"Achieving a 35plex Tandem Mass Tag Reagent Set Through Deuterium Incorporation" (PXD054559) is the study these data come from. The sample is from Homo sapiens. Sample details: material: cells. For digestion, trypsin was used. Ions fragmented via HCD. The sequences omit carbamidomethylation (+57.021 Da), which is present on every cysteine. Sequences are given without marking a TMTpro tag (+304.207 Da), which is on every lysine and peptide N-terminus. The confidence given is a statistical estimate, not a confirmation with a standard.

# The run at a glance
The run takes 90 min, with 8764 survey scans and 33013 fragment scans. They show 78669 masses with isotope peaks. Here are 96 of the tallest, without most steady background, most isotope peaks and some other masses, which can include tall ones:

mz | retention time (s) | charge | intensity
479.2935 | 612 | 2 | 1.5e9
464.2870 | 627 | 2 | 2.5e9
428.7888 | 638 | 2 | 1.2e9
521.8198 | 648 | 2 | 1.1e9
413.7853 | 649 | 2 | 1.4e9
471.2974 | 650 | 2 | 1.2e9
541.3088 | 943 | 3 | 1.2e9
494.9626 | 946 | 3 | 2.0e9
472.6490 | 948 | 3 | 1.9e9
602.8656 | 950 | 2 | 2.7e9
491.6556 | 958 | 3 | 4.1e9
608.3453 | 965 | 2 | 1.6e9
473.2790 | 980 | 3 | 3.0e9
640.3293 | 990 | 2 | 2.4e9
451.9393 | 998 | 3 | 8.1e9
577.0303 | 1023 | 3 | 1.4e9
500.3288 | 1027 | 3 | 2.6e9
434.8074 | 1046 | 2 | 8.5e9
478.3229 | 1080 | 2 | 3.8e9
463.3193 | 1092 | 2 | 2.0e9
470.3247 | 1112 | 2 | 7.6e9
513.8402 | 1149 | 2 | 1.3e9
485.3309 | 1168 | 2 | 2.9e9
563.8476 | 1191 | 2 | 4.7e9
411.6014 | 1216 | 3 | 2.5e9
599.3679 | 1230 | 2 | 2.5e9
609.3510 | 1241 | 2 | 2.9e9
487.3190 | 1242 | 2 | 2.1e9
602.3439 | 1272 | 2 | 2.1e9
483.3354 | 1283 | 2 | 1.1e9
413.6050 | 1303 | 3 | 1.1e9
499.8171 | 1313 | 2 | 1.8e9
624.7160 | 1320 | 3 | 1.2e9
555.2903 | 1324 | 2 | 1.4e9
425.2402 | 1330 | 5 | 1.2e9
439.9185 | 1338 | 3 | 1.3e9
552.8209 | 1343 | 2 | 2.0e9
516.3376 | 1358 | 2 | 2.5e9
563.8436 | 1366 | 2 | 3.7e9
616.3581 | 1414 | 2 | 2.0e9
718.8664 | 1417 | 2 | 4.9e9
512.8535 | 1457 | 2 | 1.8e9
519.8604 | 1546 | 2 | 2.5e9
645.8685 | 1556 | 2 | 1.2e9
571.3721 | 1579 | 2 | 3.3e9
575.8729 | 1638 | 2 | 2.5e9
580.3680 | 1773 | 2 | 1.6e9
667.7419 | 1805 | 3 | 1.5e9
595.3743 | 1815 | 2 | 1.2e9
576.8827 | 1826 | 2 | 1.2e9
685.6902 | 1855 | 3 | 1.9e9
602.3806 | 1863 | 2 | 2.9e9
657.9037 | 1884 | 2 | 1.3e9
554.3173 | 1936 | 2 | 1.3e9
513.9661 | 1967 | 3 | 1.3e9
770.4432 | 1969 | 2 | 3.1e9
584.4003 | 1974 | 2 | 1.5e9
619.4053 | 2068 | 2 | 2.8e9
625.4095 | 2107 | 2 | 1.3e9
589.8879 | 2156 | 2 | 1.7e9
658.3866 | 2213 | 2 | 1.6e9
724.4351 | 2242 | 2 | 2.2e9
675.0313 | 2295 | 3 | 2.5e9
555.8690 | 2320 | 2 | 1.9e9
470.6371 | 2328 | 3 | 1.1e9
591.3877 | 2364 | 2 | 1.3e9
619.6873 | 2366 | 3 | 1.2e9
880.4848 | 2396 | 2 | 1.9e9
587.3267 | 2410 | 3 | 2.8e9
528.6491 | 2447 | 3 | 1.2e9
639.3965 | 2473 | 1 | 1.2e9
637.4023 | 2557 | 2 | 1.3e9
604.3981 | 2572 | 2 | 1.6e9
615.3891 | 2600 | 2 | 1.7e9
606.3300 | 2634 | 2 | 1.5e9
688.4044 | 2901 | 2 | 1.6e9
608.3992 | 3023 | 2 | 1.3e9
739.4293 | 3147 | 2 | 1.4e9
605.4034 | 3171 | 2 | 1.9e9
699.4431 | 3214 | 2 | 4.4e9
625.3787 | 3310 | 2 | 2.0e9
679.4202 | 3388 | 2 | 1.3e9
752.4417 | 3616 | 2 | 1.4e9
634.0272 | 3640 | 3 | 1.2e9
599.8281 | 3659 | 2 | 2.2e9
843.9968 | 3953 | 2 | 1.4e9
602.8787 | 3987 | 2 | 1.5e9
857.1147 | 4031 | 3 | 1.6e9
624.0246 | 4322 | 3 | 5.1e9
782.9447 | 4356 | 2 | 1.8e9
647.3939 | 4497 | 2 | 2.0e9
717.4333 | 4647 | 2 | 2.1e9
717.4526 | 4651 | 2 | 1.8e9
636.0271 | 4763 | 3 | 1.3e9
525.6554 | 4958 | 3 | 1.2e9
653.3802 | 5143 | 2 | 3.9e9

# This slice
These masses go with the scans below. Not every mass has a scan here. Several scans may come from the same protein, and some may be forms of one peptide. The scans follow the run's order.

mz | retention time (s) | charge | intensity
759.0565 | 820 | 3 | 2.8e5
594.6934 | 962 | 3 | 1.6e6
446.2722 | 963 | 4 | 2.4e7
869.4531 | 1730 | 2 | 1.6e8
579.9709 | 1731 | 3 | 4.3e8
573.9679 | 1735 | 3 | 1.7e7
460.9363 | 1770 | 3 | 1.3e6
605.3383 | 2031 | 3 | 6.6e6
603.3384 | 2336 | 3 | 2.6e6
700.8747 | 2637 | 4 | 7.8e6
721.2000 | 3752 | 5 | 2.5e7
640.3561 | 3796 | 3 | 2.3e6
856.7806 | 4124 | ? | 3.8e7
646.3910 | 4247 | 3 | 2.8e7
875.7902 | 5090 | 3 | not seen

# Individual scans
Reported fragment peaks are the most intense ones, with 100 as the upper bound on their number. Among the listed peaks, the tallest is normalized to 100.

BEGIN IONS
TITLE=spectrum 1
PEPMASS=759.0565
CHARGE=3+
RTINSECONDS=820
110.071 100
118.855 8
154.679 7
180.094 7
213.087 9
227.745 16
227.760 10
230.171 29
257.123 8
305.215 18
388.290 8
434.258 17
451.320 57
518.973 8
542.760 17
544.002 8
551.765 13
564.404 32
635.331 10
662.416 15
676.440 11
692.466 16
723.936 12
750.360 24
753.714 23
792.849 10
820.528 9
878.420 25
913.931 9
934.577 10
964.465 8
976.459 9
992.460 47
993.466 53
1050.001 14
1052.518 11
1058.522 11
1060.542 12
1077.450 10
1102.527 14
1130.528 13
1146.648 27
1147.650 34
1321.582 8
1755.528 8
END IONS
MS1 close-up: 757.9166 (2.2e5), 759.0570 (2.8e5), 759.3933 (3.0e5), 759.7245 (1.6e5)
First choice: ENSDQNHPDNQQLK
Probability correct: 99%
Interpreted peaks: 451.32 y1, 564.40 y2, 692.47 y3, 820.53 y4, 934.58 y5, 1146.65 y7, 434.26 b1, 635.33 b3, 750.36 b4, 878.42 b5, 992.46 b6, 964.47 a6, 213.09 int PD, 257.12 int QQ, 110.07 immonium H, 305.22 intact tag, 993.47 b6 iso1, 1147.65 y7 iso1

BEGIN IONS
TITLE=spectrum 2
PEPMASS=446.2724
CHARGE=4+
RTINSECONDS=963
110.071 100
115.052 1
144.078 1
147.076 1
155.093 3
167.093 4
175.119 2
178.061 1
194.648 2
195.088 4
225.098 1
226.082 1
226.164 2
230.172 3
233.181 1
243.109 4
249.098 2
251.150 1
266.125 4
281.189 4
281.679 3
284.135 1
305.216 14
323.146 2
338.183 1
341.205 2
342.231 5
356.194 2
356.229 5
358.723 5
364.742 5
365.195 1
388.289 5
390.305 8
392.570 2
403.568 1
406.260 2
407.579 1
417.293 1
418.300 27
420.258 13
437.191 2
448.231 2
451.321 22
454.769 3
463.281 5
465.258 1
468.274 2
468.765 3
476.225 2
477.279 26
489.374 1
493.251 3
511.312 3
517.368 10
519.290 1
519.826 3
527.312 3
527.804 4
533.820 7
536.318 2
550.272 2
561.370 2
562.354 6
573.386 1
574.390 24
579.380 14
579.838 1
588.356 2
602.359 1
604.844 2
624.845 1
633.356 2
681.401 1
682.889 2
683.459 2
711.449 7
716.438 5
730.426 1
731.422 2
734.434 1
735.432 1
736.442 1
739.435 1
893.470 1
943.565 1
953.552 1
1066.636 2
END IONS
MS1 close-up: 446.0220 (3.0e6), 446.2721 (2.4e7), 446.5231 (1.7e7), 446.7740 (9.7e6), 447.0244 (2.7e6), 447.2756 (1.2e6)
First choice: LVGHQNLHQK
Probability correct: 99%
Interpreted peaks: 451.32 y1, 226.16 y1^2, 579.38 y2, 716.44 y3, 358.72 y3^2, 943.57 y5, 536.32 y6^2, 604.84 y7^2, 403.57 y7^3, 633.36 y8^2, 682.89 y9^2, 418.30 b1, 517.37 b2, 574.39 b3, 711.45 b4, 356.23 b4^2, 420.26 b5^2, 953.55 b6, 477.28 b6^2, 1066.64 b7, 533.82 b7^2, 561.37 y2-H2O, 562.35 y2-NH3, 281.68 y2-NH3^2, 527.80 y6-NH3^2, 624.85 y8-NH3^2, 468.27 b6-H2O^2, 468.77 b6-NH3^2, 390.31 a1, 489.37 a2, 167.09 int GH-CO, 195.09 int GH, 243.11 int QN, 251.15 int LH, 266.13 int HQ, 323.15 int GHQ, 356.19 int QNL, 365.20 int NLH, 437.19 int GHQN, 493.25 int HQNL, 110.07 immonium H, 305.22 intact tag

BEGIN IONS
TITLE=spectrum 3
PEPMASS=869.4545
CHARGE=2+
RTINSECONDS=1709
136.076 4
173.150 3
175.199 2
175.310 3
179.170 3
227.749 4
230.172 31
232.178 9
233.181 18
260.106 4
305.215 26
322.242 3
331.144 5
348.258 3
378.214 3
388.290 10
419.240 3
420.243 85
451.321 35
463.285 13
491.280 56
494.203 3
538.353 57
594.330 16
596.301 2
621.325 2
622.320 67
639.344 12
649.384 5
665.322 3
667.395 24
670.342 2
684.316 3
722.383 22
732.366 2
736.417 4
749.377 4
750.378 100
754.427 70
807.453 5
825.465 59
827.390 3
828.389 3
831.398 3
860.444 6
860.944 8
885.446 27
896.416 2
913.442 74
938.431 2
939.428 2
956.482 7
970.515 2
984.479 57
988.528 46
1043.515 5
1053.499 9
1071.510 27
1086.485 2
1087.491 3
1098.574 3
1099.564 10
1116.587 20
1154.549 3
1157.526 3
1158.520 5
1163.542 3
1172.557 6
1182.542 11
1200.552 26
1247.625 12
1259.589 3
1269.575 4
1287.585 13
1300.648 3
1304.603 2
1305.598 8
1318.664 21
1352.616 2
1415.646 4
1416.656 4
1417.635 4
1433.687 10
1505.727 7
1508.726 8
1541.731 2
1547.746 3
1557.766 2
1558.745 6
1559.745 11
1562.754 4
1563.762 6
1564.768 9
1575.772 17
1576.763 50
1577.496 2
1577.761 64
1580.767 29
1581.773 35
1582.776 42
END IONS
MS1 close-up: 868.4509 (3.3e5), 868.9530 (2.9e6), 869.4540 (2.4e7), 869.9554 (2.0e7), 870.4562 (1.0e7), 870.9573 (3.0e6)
First choice: DAMQYASESK
Probability correct: 99%
Interpreted peaks: 451.32 y1, 538.35 y2, 667.40 y3, 754.43 y4, 825.47 y5, 988.53 y6, 1116.59 y7, 1247.63 y8, 1318.66 y9, 420.24 b1, 491.28 b2, 622.32 b3, 750.38 b4, 913.44 b5, 984.48 b6, 1071.51 b7, 1200.55 b8, 1287.59 b9, 649.38 y3-H2O, 736.42 y4-H2O, 807.45 y5-H2O, 970.52 y6-H2O, 1098.57 y7-H2O, 1099.56 y7-NH3, 1300.65 y9-H2O, 732.37 b4-H2O, 896.42 b5-NH3, 1053.50 b7-H2O, 1182.54 b8-H2O, 1269.58 b9-H2O, 463.29 a2, 594.33 a3, 722.38 a4, 885.45 a5, 956.48 a6, 1043.52 a7, 1172.56 a8, 1259.59 a9, 860.44 prec-H2O^2, 860.94 prec-NH3^2, 260.11 int MQ, 331.14 int AMQ, 136.08 immonium Y, 305.22 intact tag

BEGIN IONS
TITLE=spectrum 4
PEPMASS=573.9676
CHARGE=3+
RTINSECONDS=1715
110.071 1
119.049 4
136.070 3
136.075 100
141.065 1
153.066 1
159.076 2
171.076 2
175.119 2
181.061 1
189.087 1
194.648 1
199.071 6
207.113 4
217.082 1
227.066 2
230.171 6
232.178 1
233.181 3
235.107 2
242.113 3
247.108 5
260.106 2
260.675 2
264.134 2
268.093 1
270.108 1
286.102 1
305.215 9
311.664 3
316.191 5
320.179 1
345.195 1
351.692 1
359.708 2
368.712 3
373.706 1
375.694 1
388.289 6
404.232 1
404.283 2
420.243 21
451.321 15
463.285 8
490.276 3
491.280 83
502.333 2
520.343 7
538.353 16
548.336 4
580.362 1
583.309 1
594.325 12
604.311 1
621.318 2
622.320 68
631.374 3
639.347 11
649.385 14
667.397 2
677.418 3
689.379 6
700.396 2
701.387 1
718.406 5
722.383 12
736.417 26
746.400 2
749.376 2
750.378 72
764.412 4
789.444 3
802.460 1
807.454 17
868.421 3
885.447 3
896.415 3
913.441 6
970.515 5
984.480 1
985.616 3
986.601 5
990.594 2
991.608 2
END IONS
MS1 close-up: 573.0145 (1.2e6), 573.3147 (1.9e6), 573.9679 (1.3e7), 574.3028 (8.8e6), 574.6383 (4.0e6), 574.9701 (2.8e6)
First choice: DAMQYASES[-18.0106]K
Probability correct: 40%
Other contenders: DAMQYASE[-18.0106]SK, probability 40%; DAMQYAS[-18.0106]ESK, probability 10%
Too few site-determining ions to place the modification firmly.
Interpreted peaks (top candidate): 451.32 y1, 520.34 y2, 260.68 y2^2, 649.39 y3, 736.42 y4, 368.71 y4^2, 807.45 y5, 404.23 y5^2, 970.52 y6, 420.24 b1, 491.28 b2, 622.32 b3, 750.38 b4, 913.44 b5, 984.48 b6, 502.33 y2-H2O, 631.37 y3-H2O, 316.19 y3-H2O^2, 718.41 y4-H2O, 359.71 y4-H2O^2, 789.44 y5-H2O, 604.31 b3-H2O, 896.42 b5-NH3, 463.29 a2, 594.33 a3, 722.38 a4, 885.45 a5, 141.07 int AS-H2O, 159.08 int AS, 171.08 int ES[-18.0106]-CO, 181.06 int ES[-18.0106]-H2O, 189.09 int SE-CO, 199.07 int ES[-18.0106], 207.11 int YA-CO, 217.08 int SE, 235.11 int YA, 260.11 int MQ, 268.09 int SES[-18.0106]-H2O, 286.10 int SES[-18.0106], 136.08 immonium Y, 305.22 intact tag

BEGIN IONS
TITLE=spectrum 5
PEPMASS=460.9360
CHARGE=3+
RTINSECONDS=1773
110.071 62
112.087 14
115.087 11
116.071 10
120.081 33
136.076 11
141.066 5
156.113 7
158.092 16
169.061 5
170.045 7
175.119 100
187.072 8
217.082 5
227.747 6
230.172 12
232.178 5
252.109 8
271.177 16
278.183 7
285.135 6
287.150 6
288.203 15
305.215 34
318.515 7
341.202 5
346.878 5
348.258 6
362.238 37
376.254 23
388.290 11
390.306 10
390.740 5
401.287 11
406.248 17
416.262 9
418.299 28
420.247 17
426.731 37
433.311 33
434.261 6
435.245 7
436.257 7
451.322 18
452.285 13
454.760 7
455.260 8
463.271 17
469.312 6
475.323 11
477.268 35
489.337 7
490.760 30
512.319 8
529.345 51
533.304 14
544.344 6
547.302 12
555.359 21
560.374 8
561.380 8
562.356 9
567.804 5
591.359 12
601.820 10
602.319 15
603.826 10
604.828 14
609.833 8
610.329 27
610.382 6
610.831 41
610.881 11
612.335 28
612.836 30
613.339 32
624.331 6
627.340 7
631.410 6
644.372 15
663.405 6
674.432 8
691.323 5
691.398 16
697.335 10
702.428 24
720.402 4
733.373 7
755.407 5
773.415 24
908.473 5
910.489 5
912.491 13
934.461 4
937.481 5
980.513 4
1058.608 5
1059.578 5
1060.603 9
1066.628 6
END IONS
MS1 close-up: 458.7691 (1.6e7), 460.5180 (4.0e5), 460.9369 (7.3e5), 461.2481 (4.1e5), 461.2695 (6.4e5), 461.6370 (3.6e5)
First choice: FREDQIIR
Probability correct: 99%
Interpreted peaks: 175.12 y1, 288.20 y2, 401.29 y3, 529.35 y4, 644.37 y5, 773.42 y6, 452.29 b1, 426.73 b4^2, 980.51 b5, 490.76 b5^2, 547.30 b6^2, 158.09 y1-NH3, 271.18 y2-NH3, 512.32 y4-NH3, 755.41 y6-H2O, 912.49 y7-NH3, 591.36 b2-NH3, 720.40 b3-NH3, 455.26 prec-NH3^3, 112.09 immonium R-NH3, 120.08 immonium F, 305.22 intact tag

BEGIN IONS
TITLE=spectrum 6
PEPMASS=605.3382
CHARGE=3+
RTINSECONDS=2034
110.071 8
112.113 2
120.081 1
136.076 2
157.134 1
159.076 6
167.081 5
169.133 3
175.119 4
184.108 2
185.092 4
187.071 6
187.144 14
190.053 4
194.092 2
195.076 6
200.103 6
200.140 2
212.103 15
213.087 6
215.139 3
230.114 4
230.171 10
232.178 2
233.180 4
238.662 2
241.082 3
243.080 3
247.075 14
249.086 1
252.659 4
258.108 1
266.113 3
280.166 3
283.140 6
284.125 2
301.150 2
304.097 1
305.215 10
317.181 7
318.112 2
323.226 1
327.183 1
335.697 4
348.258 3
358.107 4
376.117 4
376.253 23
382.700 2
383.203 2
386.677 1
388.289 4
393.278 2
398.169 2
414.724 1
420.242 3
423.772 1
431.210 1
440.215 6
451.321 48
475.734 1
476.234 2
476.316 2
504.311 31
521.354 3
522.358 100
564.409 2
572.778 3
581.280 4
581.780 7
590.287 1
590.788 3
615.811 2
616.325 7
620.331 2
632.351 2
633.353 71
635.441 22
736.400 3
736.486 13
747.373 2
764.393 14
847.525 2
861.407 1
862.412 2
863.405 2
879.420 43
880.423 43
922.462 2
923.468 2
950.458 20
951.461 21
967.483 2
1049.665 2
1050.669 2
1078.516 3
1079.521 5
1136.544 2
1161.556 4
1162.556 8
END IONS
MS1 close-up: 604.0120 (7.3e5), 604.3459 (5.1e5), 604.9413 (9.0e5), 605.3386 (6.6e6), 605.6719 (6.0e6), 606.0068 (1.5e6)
First choice: AQEMDAQTIAK
Probability correct: 99%
Interpreted peaks: 451.32 y1, 522.36 y2, 635.44 y3, 736.49 y4, 376.25 b1, 504.31 b2, 633.35 b3, 764.39 b4, 879.42 b5, 950.46 b6, 1078.52 b7, 847.53 y5-NH3, 423.77 y5-H2O^2, 616.33 b3-NH3, 747.37 b4-NH3, 861.41 b5-H2O, 1161.56 b8-H2O, 348.26 a1, 476.32 a2, 736.40 a4, 922.46 a6, 159.08 int DA-CO, 187.07 int DA, 187.14 int TI-CO, 200.10 int AQ, 212.10 int QT-H2O, 215.14 int TI, 230.11 int QT, 247.08 int MD, 258.11 int QE, 283.14 int AQT-H2O, 301.15 int AQT, 318.11 int MDA, 358.11 int EMD-H2O, 376.12 int EMD, 305.22 intact tag, 880.42 b5 iso1, 923.47 a6 iso1, 951.46 b6 iso1

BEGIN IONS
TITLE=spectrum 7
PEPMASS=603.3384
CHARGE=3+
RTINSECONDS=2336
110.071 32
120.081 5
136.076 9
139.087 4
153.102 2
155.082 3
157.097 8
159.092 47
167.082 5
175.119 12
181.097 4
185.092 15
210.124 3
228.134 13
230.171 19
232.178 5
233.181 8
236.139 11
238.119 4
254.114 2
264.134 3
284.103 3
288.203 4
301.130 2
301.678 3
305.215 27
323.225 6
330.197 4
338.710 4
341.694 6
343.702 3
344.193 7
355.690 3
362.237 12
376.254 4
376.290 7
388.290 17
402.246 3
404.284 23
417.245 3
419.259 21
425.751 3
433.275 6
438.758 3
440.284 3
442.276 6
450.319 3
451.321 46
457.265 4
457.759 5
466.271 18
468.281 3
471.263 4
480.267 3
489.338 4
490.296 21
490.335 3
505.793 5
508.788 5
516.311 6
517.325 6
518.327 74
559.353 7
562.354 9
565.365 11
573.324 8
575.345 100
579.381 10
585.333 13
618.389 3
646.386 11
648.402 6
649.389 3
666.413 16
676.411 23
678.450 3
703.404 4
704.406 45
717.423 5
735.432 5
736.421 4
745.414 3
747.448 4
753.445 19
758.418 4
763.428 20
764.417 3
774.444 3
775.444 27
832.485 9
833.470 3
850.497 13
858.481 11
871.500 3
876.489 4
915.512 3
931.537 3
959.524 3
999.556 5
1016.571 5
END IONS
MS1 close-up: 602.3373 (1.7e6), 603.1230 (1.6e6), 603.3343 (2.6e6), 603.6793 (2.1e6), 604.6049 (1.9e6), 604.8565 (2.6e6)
First choice: HMHVQLQLDNLR
Probability correct: 90%
Interpreted peaks: 175.12 y1, 288.20 y2, 402.25 y3, 758.42 y6, 871.50 y7, 999.56 y8, 442.28 b1, 355.69 b3^2, 110.07 immonium H, 305.22 intact tag

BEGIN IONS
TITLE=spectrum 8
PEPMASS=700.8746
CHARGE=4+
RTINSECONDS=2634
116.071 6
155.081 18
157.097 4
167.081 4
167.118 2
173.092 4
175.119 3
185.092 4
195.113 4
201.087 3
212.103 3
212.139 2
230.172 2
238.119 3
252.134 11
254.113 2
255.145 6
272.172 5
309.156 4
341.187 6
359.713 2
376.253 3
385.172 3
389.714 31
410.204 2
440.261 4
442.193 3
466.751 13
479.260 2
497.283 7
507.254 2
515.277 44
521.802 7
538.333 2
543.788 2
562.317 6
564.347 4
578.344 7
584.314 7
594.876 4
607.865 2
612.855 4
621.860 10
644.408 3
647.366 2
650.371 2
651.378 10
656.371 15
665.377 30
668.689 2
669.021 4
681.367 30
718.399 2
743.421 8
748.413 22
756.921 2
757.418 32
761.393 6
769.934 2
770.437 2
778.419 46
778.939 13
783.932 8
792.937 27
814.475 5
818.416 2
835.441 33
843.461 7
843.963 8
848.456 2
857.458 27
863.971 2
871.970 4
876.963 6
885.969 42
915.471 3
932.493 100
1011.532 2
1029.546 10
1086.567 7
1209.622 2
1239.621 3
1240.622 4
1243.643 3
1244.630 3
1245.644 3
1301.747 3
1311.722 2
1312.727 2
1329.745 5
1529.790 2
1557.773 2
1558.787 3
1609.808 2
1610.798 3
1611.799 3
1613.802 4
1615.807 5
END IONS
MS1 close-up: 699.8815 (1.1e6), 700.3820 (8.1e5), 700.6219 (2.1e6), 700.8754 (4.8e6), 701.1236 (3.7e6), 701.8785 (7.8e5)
First choice: AADRLPNLSSPSAEGPPGPPSGPAPR as its M+1 isotope
Probability correct: 99%
Interpreted peaks: 175.12 y1, 272.17 y2, 440.26 y4, 497.28 y5, 584.31 y6, 681.37 y7, 341.19 y7^2, 778.42 y8, 389.71 y8^2, 835.44 y9, 932.49 y10, 466.75 y10^2, 1029.55 y11, 515.28 y11^2, 1086.57 y12, 543.79 y12^2, 1557.77 y17, 376.25 b1, 562.32 b3, 359.71 b4^2, 521.80 b7^2, 578.34 b8^2, 621.86 b9^2, 1329.75 b10, 665.38 b10^2, 757.42 b12^2, 792.94 b13^2, 857.46 b14^2, 885.97 b15^2, 1011.53 b18^2, 255.15 y2-NH3, 761.39 y8-NH3, 818.42 y9-NH3, 915.47 y10-NH3, 814.48 b5-NH3, 612.86 b9-H2O^2, 1311.72 b10-H2O, 1312.73 b10-NH3, 656.37 b10-H2O^2, 748.41 b12-H2O^2, 783.93 b13-H2O^2, 848.46 b14-H2O^2, 876.96 b15-H2O^2, 1301.75 a10, 155.08 int GP, 157.10 int SP-CO, 167.08 int SP-H2O, 167.12 int PP-CO, 173.09 int AE-CO, 185.09 int SP, 195.11 int PP, 201.09 int AE, 212.10 int PN, 252.13 int GPP, 309.16 int GPPG, 385.17 int PSAE, 410.20 int PSGPA, 442.19 int PSAEG, 507.25 int PPSGPA, 1558.79 y17 iso1

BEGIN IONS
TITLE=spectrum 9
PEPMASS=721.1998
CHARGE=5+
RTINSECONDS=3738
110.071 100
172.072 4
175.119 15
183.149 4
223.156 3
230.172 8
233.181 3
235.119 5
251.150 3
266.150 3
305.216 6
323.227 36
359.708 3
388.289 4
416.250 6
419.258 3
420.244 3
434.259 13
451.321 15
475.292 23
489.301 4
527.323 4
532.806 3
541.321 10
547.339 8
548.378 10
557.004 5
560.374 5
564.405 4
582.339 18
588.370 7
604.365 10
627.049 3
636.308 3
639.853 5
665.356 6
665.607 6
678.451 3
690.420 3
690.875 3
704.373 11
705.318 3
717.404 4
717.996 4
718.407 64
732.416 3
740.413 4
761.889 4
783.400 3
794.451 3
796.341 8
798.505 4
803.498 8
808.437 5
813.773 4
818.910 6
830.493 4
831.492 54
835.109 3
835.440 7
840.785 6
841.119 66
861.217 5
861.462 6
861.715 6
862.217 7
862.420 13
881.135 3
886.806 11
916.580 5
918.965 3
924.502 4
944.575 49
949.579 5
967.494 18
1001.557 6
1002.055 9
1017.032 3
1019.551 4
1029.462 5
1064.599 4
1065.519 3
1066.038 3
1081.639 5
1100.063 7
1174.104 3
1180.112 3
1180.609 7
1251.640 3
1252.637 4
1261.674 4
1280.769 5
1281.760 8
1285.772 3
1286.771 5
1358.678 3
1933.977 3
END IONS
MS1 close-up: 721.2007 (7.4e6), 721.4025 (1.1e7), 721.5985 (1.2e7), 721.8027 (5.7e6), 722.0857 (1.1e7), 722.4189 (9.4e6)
First choice: none found

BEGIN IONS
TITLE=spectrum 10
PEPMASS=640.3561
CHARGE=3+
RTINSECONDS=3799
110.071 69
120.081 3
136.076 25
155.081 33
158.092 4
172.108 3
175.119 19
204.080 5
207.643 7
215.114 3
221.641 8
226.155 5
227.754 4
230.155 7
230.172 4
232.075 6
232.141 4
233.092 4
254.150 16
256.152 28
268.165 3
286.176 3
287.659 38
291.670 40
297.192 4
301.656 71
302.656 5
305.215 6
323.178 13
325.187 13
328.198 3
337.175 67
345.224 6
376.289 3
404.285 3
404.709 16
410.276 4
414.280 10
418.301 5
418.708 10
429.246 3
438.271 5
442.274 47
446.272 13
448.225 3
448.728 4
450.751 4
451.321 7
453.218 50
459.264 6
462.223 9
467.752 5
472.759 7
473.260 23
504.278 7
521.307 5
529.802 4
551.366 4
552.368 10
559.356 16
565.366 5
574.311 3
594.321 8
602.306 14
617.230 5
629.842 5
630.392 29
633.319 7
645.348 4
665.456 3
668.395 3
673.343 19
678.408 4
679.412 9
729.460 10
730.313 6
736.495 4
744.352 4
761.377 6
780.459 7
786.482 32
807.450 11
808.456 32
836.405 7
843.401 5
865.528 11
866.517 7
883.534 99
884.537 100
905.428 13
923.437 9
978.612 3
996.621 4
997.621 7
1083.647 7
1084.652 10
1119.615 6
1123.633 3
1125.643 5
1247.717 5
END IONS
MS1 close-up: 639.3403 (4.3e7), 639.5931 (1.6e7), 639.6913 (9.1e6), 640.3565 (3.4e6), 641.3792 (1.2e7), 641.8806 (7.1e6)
First choice: HCAYSLPGVALTLGR
Probability correct: 99%
Interpreted peaks: 175.12 y1, 232.14 y2, 345.22 y3, 446.27 y4, 559.36 y5, 630.39 y6, 729.46 y7, 786.48 y8, 883.53 y9, 996.62 y10, 1083.65 y11, 442.27 b1, 221.64 b1^2, 602.31 b2, 301.66 b2^2, 673.34 b3, 337.18 b3^2, 836.41 b4, 418.71 b4^2, 923.44 b5, 462.22 b5^2, 158.09 y1-NH3, 215.11 y2-NH3, 328.20 y3-NH3, 429.25 y4-NH3, 865.53 y9-H2O, 866.52 y9-NH3, 978.61 y10-H2O, 905.43 b5-H2O, 453.22 b5-H2O^2, 414.28 a1, 574.31 a2, 155.08 int PG, 204.08 int CA-CO, 232.08 int CA, 254.15 int PGV, 268.17 int LPG, 286.18 int ALT, 325.19 int PGVA, 438.27 int PGVAL, 110.07 immonium H, 136.08 immonium Y, 305.22 intact tag, 884.54 y9 iso1

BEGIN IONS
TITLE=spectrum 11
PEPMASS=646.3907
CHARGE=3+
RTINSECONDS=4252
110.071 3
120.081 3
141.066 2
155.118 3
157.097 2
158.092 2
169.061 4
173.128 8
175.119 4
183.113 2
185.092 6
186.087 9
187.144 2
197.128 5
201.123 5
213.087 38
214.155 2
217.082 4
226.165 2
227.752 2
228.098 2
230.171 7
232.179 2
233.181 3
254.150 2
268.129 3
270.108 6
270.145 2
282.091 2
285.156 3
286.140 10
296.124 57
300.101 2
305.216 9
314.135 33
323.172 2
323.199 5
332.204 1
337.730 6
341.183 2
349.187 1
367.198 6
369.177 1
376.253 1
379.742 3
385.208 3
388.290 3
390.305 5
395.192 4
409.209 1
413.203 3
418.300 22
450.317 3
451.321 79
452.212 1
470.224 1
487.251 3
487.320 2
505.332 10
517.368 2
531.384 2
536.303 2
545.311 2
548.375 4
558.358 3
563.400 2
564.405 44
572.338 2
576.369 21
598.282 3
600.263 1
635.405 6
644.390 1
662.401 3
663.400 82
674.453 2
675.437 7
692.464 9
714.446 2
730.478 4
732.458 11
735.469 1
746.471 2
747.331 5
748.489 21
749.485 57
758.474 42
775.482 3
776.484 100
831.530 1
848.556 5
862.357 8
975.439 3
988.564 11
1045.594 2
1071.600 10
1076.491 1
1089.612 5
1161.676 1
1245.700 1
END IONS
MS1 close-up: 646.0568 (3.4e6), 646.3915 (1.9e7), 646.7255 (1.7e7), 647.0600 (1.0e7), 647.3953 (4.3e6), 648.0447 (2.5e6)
First choice: LSASLPDTVGQLK
Probability correct: 99%
Interpreted peaks: 451.32 y1, 226.17 y1^2, 564.41 y2, 692.46 y3, 749.49 y4, 848.56 y5, 1161.68 y8, 418.30 b1, 505.33 b2, 576.37 b3, 663.40 b4, 776.48 b5, 988.56 b7, 1089.61 b8, 1245.70 b10, 674.45 y3-H2O, 675.44 y3-NH3, 732.46 y4-NH3, 831.53 y5-NH3, 572.34 y8-H2O^2, 487.32 b2-H2O, 558.36 b3-H2O, 758.47 b5-H2O, 1071.60 b8-H2O, 390.31 a1, 548.38 a3, 635.41 a4, 748.49 a5, 157.10 int VG, 158.09 int GQ-CO, 173.13 int SL-CO, 183.11 int SL-H2O, 185.09 int PD-CO, 186.09 int GQ, 201.12 int SL, 213.09 int PD, 217.08 int DT, 285.16 int VGQ, 296.12 int PDT-H2O, 314.14 int PDT, 413.20 int SLPD, 470.22 int PDTVG, 598.28 int PDTVGQ, 305.22 intact tag

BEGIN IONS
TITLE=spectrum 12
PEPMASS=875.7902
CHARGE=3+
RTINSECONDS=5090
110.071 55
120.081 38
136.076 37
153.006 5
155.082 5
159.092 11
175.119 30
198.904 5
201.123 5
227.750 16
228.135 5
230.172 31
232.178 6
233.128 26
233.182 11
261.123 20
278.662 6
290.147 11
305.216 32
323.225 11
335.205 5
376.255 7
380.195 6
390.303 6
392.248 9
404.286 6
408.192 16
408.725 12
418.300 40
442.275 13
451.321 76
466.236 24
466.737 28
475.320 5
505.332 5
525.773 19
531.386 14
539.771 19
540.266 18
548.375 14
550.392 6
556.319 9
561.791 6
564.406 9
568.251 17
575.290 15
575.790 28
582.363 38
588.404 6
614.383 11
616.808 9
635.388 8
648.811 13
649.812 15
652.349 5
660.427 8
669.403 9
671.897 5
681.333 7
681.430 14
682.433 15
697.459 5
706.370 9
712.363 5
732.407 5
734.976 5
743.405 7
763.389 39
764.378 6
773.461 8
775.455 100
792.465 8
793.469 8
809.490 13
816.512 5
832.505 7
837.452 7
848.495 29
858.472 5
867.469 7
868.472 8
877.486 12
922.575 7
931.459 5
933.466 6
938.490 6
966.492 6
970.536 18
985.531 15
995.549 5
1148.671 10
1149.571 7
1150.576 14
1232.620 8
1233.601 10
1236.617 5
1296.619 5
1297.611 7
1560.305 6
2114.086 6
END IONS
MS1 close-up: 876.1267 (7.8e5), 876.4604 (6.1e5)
First choice: HNIM[+15.9949]DFAM[+15.9949]PYFIQVMK
Probability correct: 99%
Interpreted peaks: 451.32 y1, 582.36 y2, 681.43 y3, 809.49 y4, 922.58 y5, 442.28 b1, 556.32 b2, 278.66 b2^2, 669.40 b3, 335.21 b3^2, 408.73 b4^2, 931.46 b5, 466.24 b5^2, 539.77 b6^2, 1149.57 b7, 575.29 b7^2, 1296.62 b8, 648.81 b8^2, 792.47 y4-NH3, 867.47 b5-CH4SO, 408.19 int PYF, 110.07 immonium H, 120.08 immonium F, 136.08 immonium Y, 305.22 intact tag, 466.74 b5^2 iso1, 793.47 y4-NH3 iso1, 868.47 b5-CH4SO iso1, 1297.61 b8 iso1

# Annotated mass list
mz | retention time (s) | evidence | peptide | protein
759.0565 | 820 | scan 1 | ENSDQNHPDNQQLK | KIF15
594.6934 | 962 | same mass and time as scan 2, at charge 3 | LVGHQNLHQK | KIF15
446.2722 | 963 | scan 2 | LVGHQNLHQK | KIF15
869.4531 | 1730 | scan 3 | DAMQYASESK | CLTC
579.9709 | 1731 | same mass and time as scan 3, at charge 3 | DAMQYASESK | CLTC
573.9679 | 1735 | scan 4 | DAMQYASES[-18.0106]K (site uncertain) | CLTC
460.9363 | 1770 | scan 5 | FREDQIIR | KIF15
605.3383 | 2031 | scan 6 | AQEMDAQTIAK | KIF15
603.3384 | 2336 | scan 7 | HMHVQLQLDNLR | KIF15
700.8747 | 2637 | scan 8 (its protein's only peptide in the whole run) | AADRLPNLSSPSAEGPPGPPSGPAPR as its M+1 isotope | TOM1 (rests on one peptide)
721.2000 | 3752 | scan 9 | unlabelled | -
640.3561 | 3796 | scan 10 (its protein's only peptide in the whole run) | HCAYSLPGVALTLGR | PPP4R1 (rests on one peptide)
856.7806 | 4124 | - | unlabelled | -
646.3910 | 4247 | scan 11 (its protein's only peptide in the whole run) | LSASLPDTVGQLK | UBTD1 (rests on one peptide)
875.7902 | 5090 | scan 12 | HNIM[+15.9949]DFAM[+15.9949]PYFIQVMK | CLTC

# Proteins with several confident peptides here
- Scans 1, 2, 5, 6 and 7: 5 peptides of Kinesin-like protein KIF15 (KIF15, Q9NS87). These scans cover residues 462-469, 536-546, 839-850, 1230-1243 and 1343-1352 of its 1388 residues.
- Scans 3, 4 and 12: 2 peptides of Clathrin heavy chain 1 (CLTC, Q00610). These scans cover residues 1536-1545 and 1589-1604 of its 1675 residues.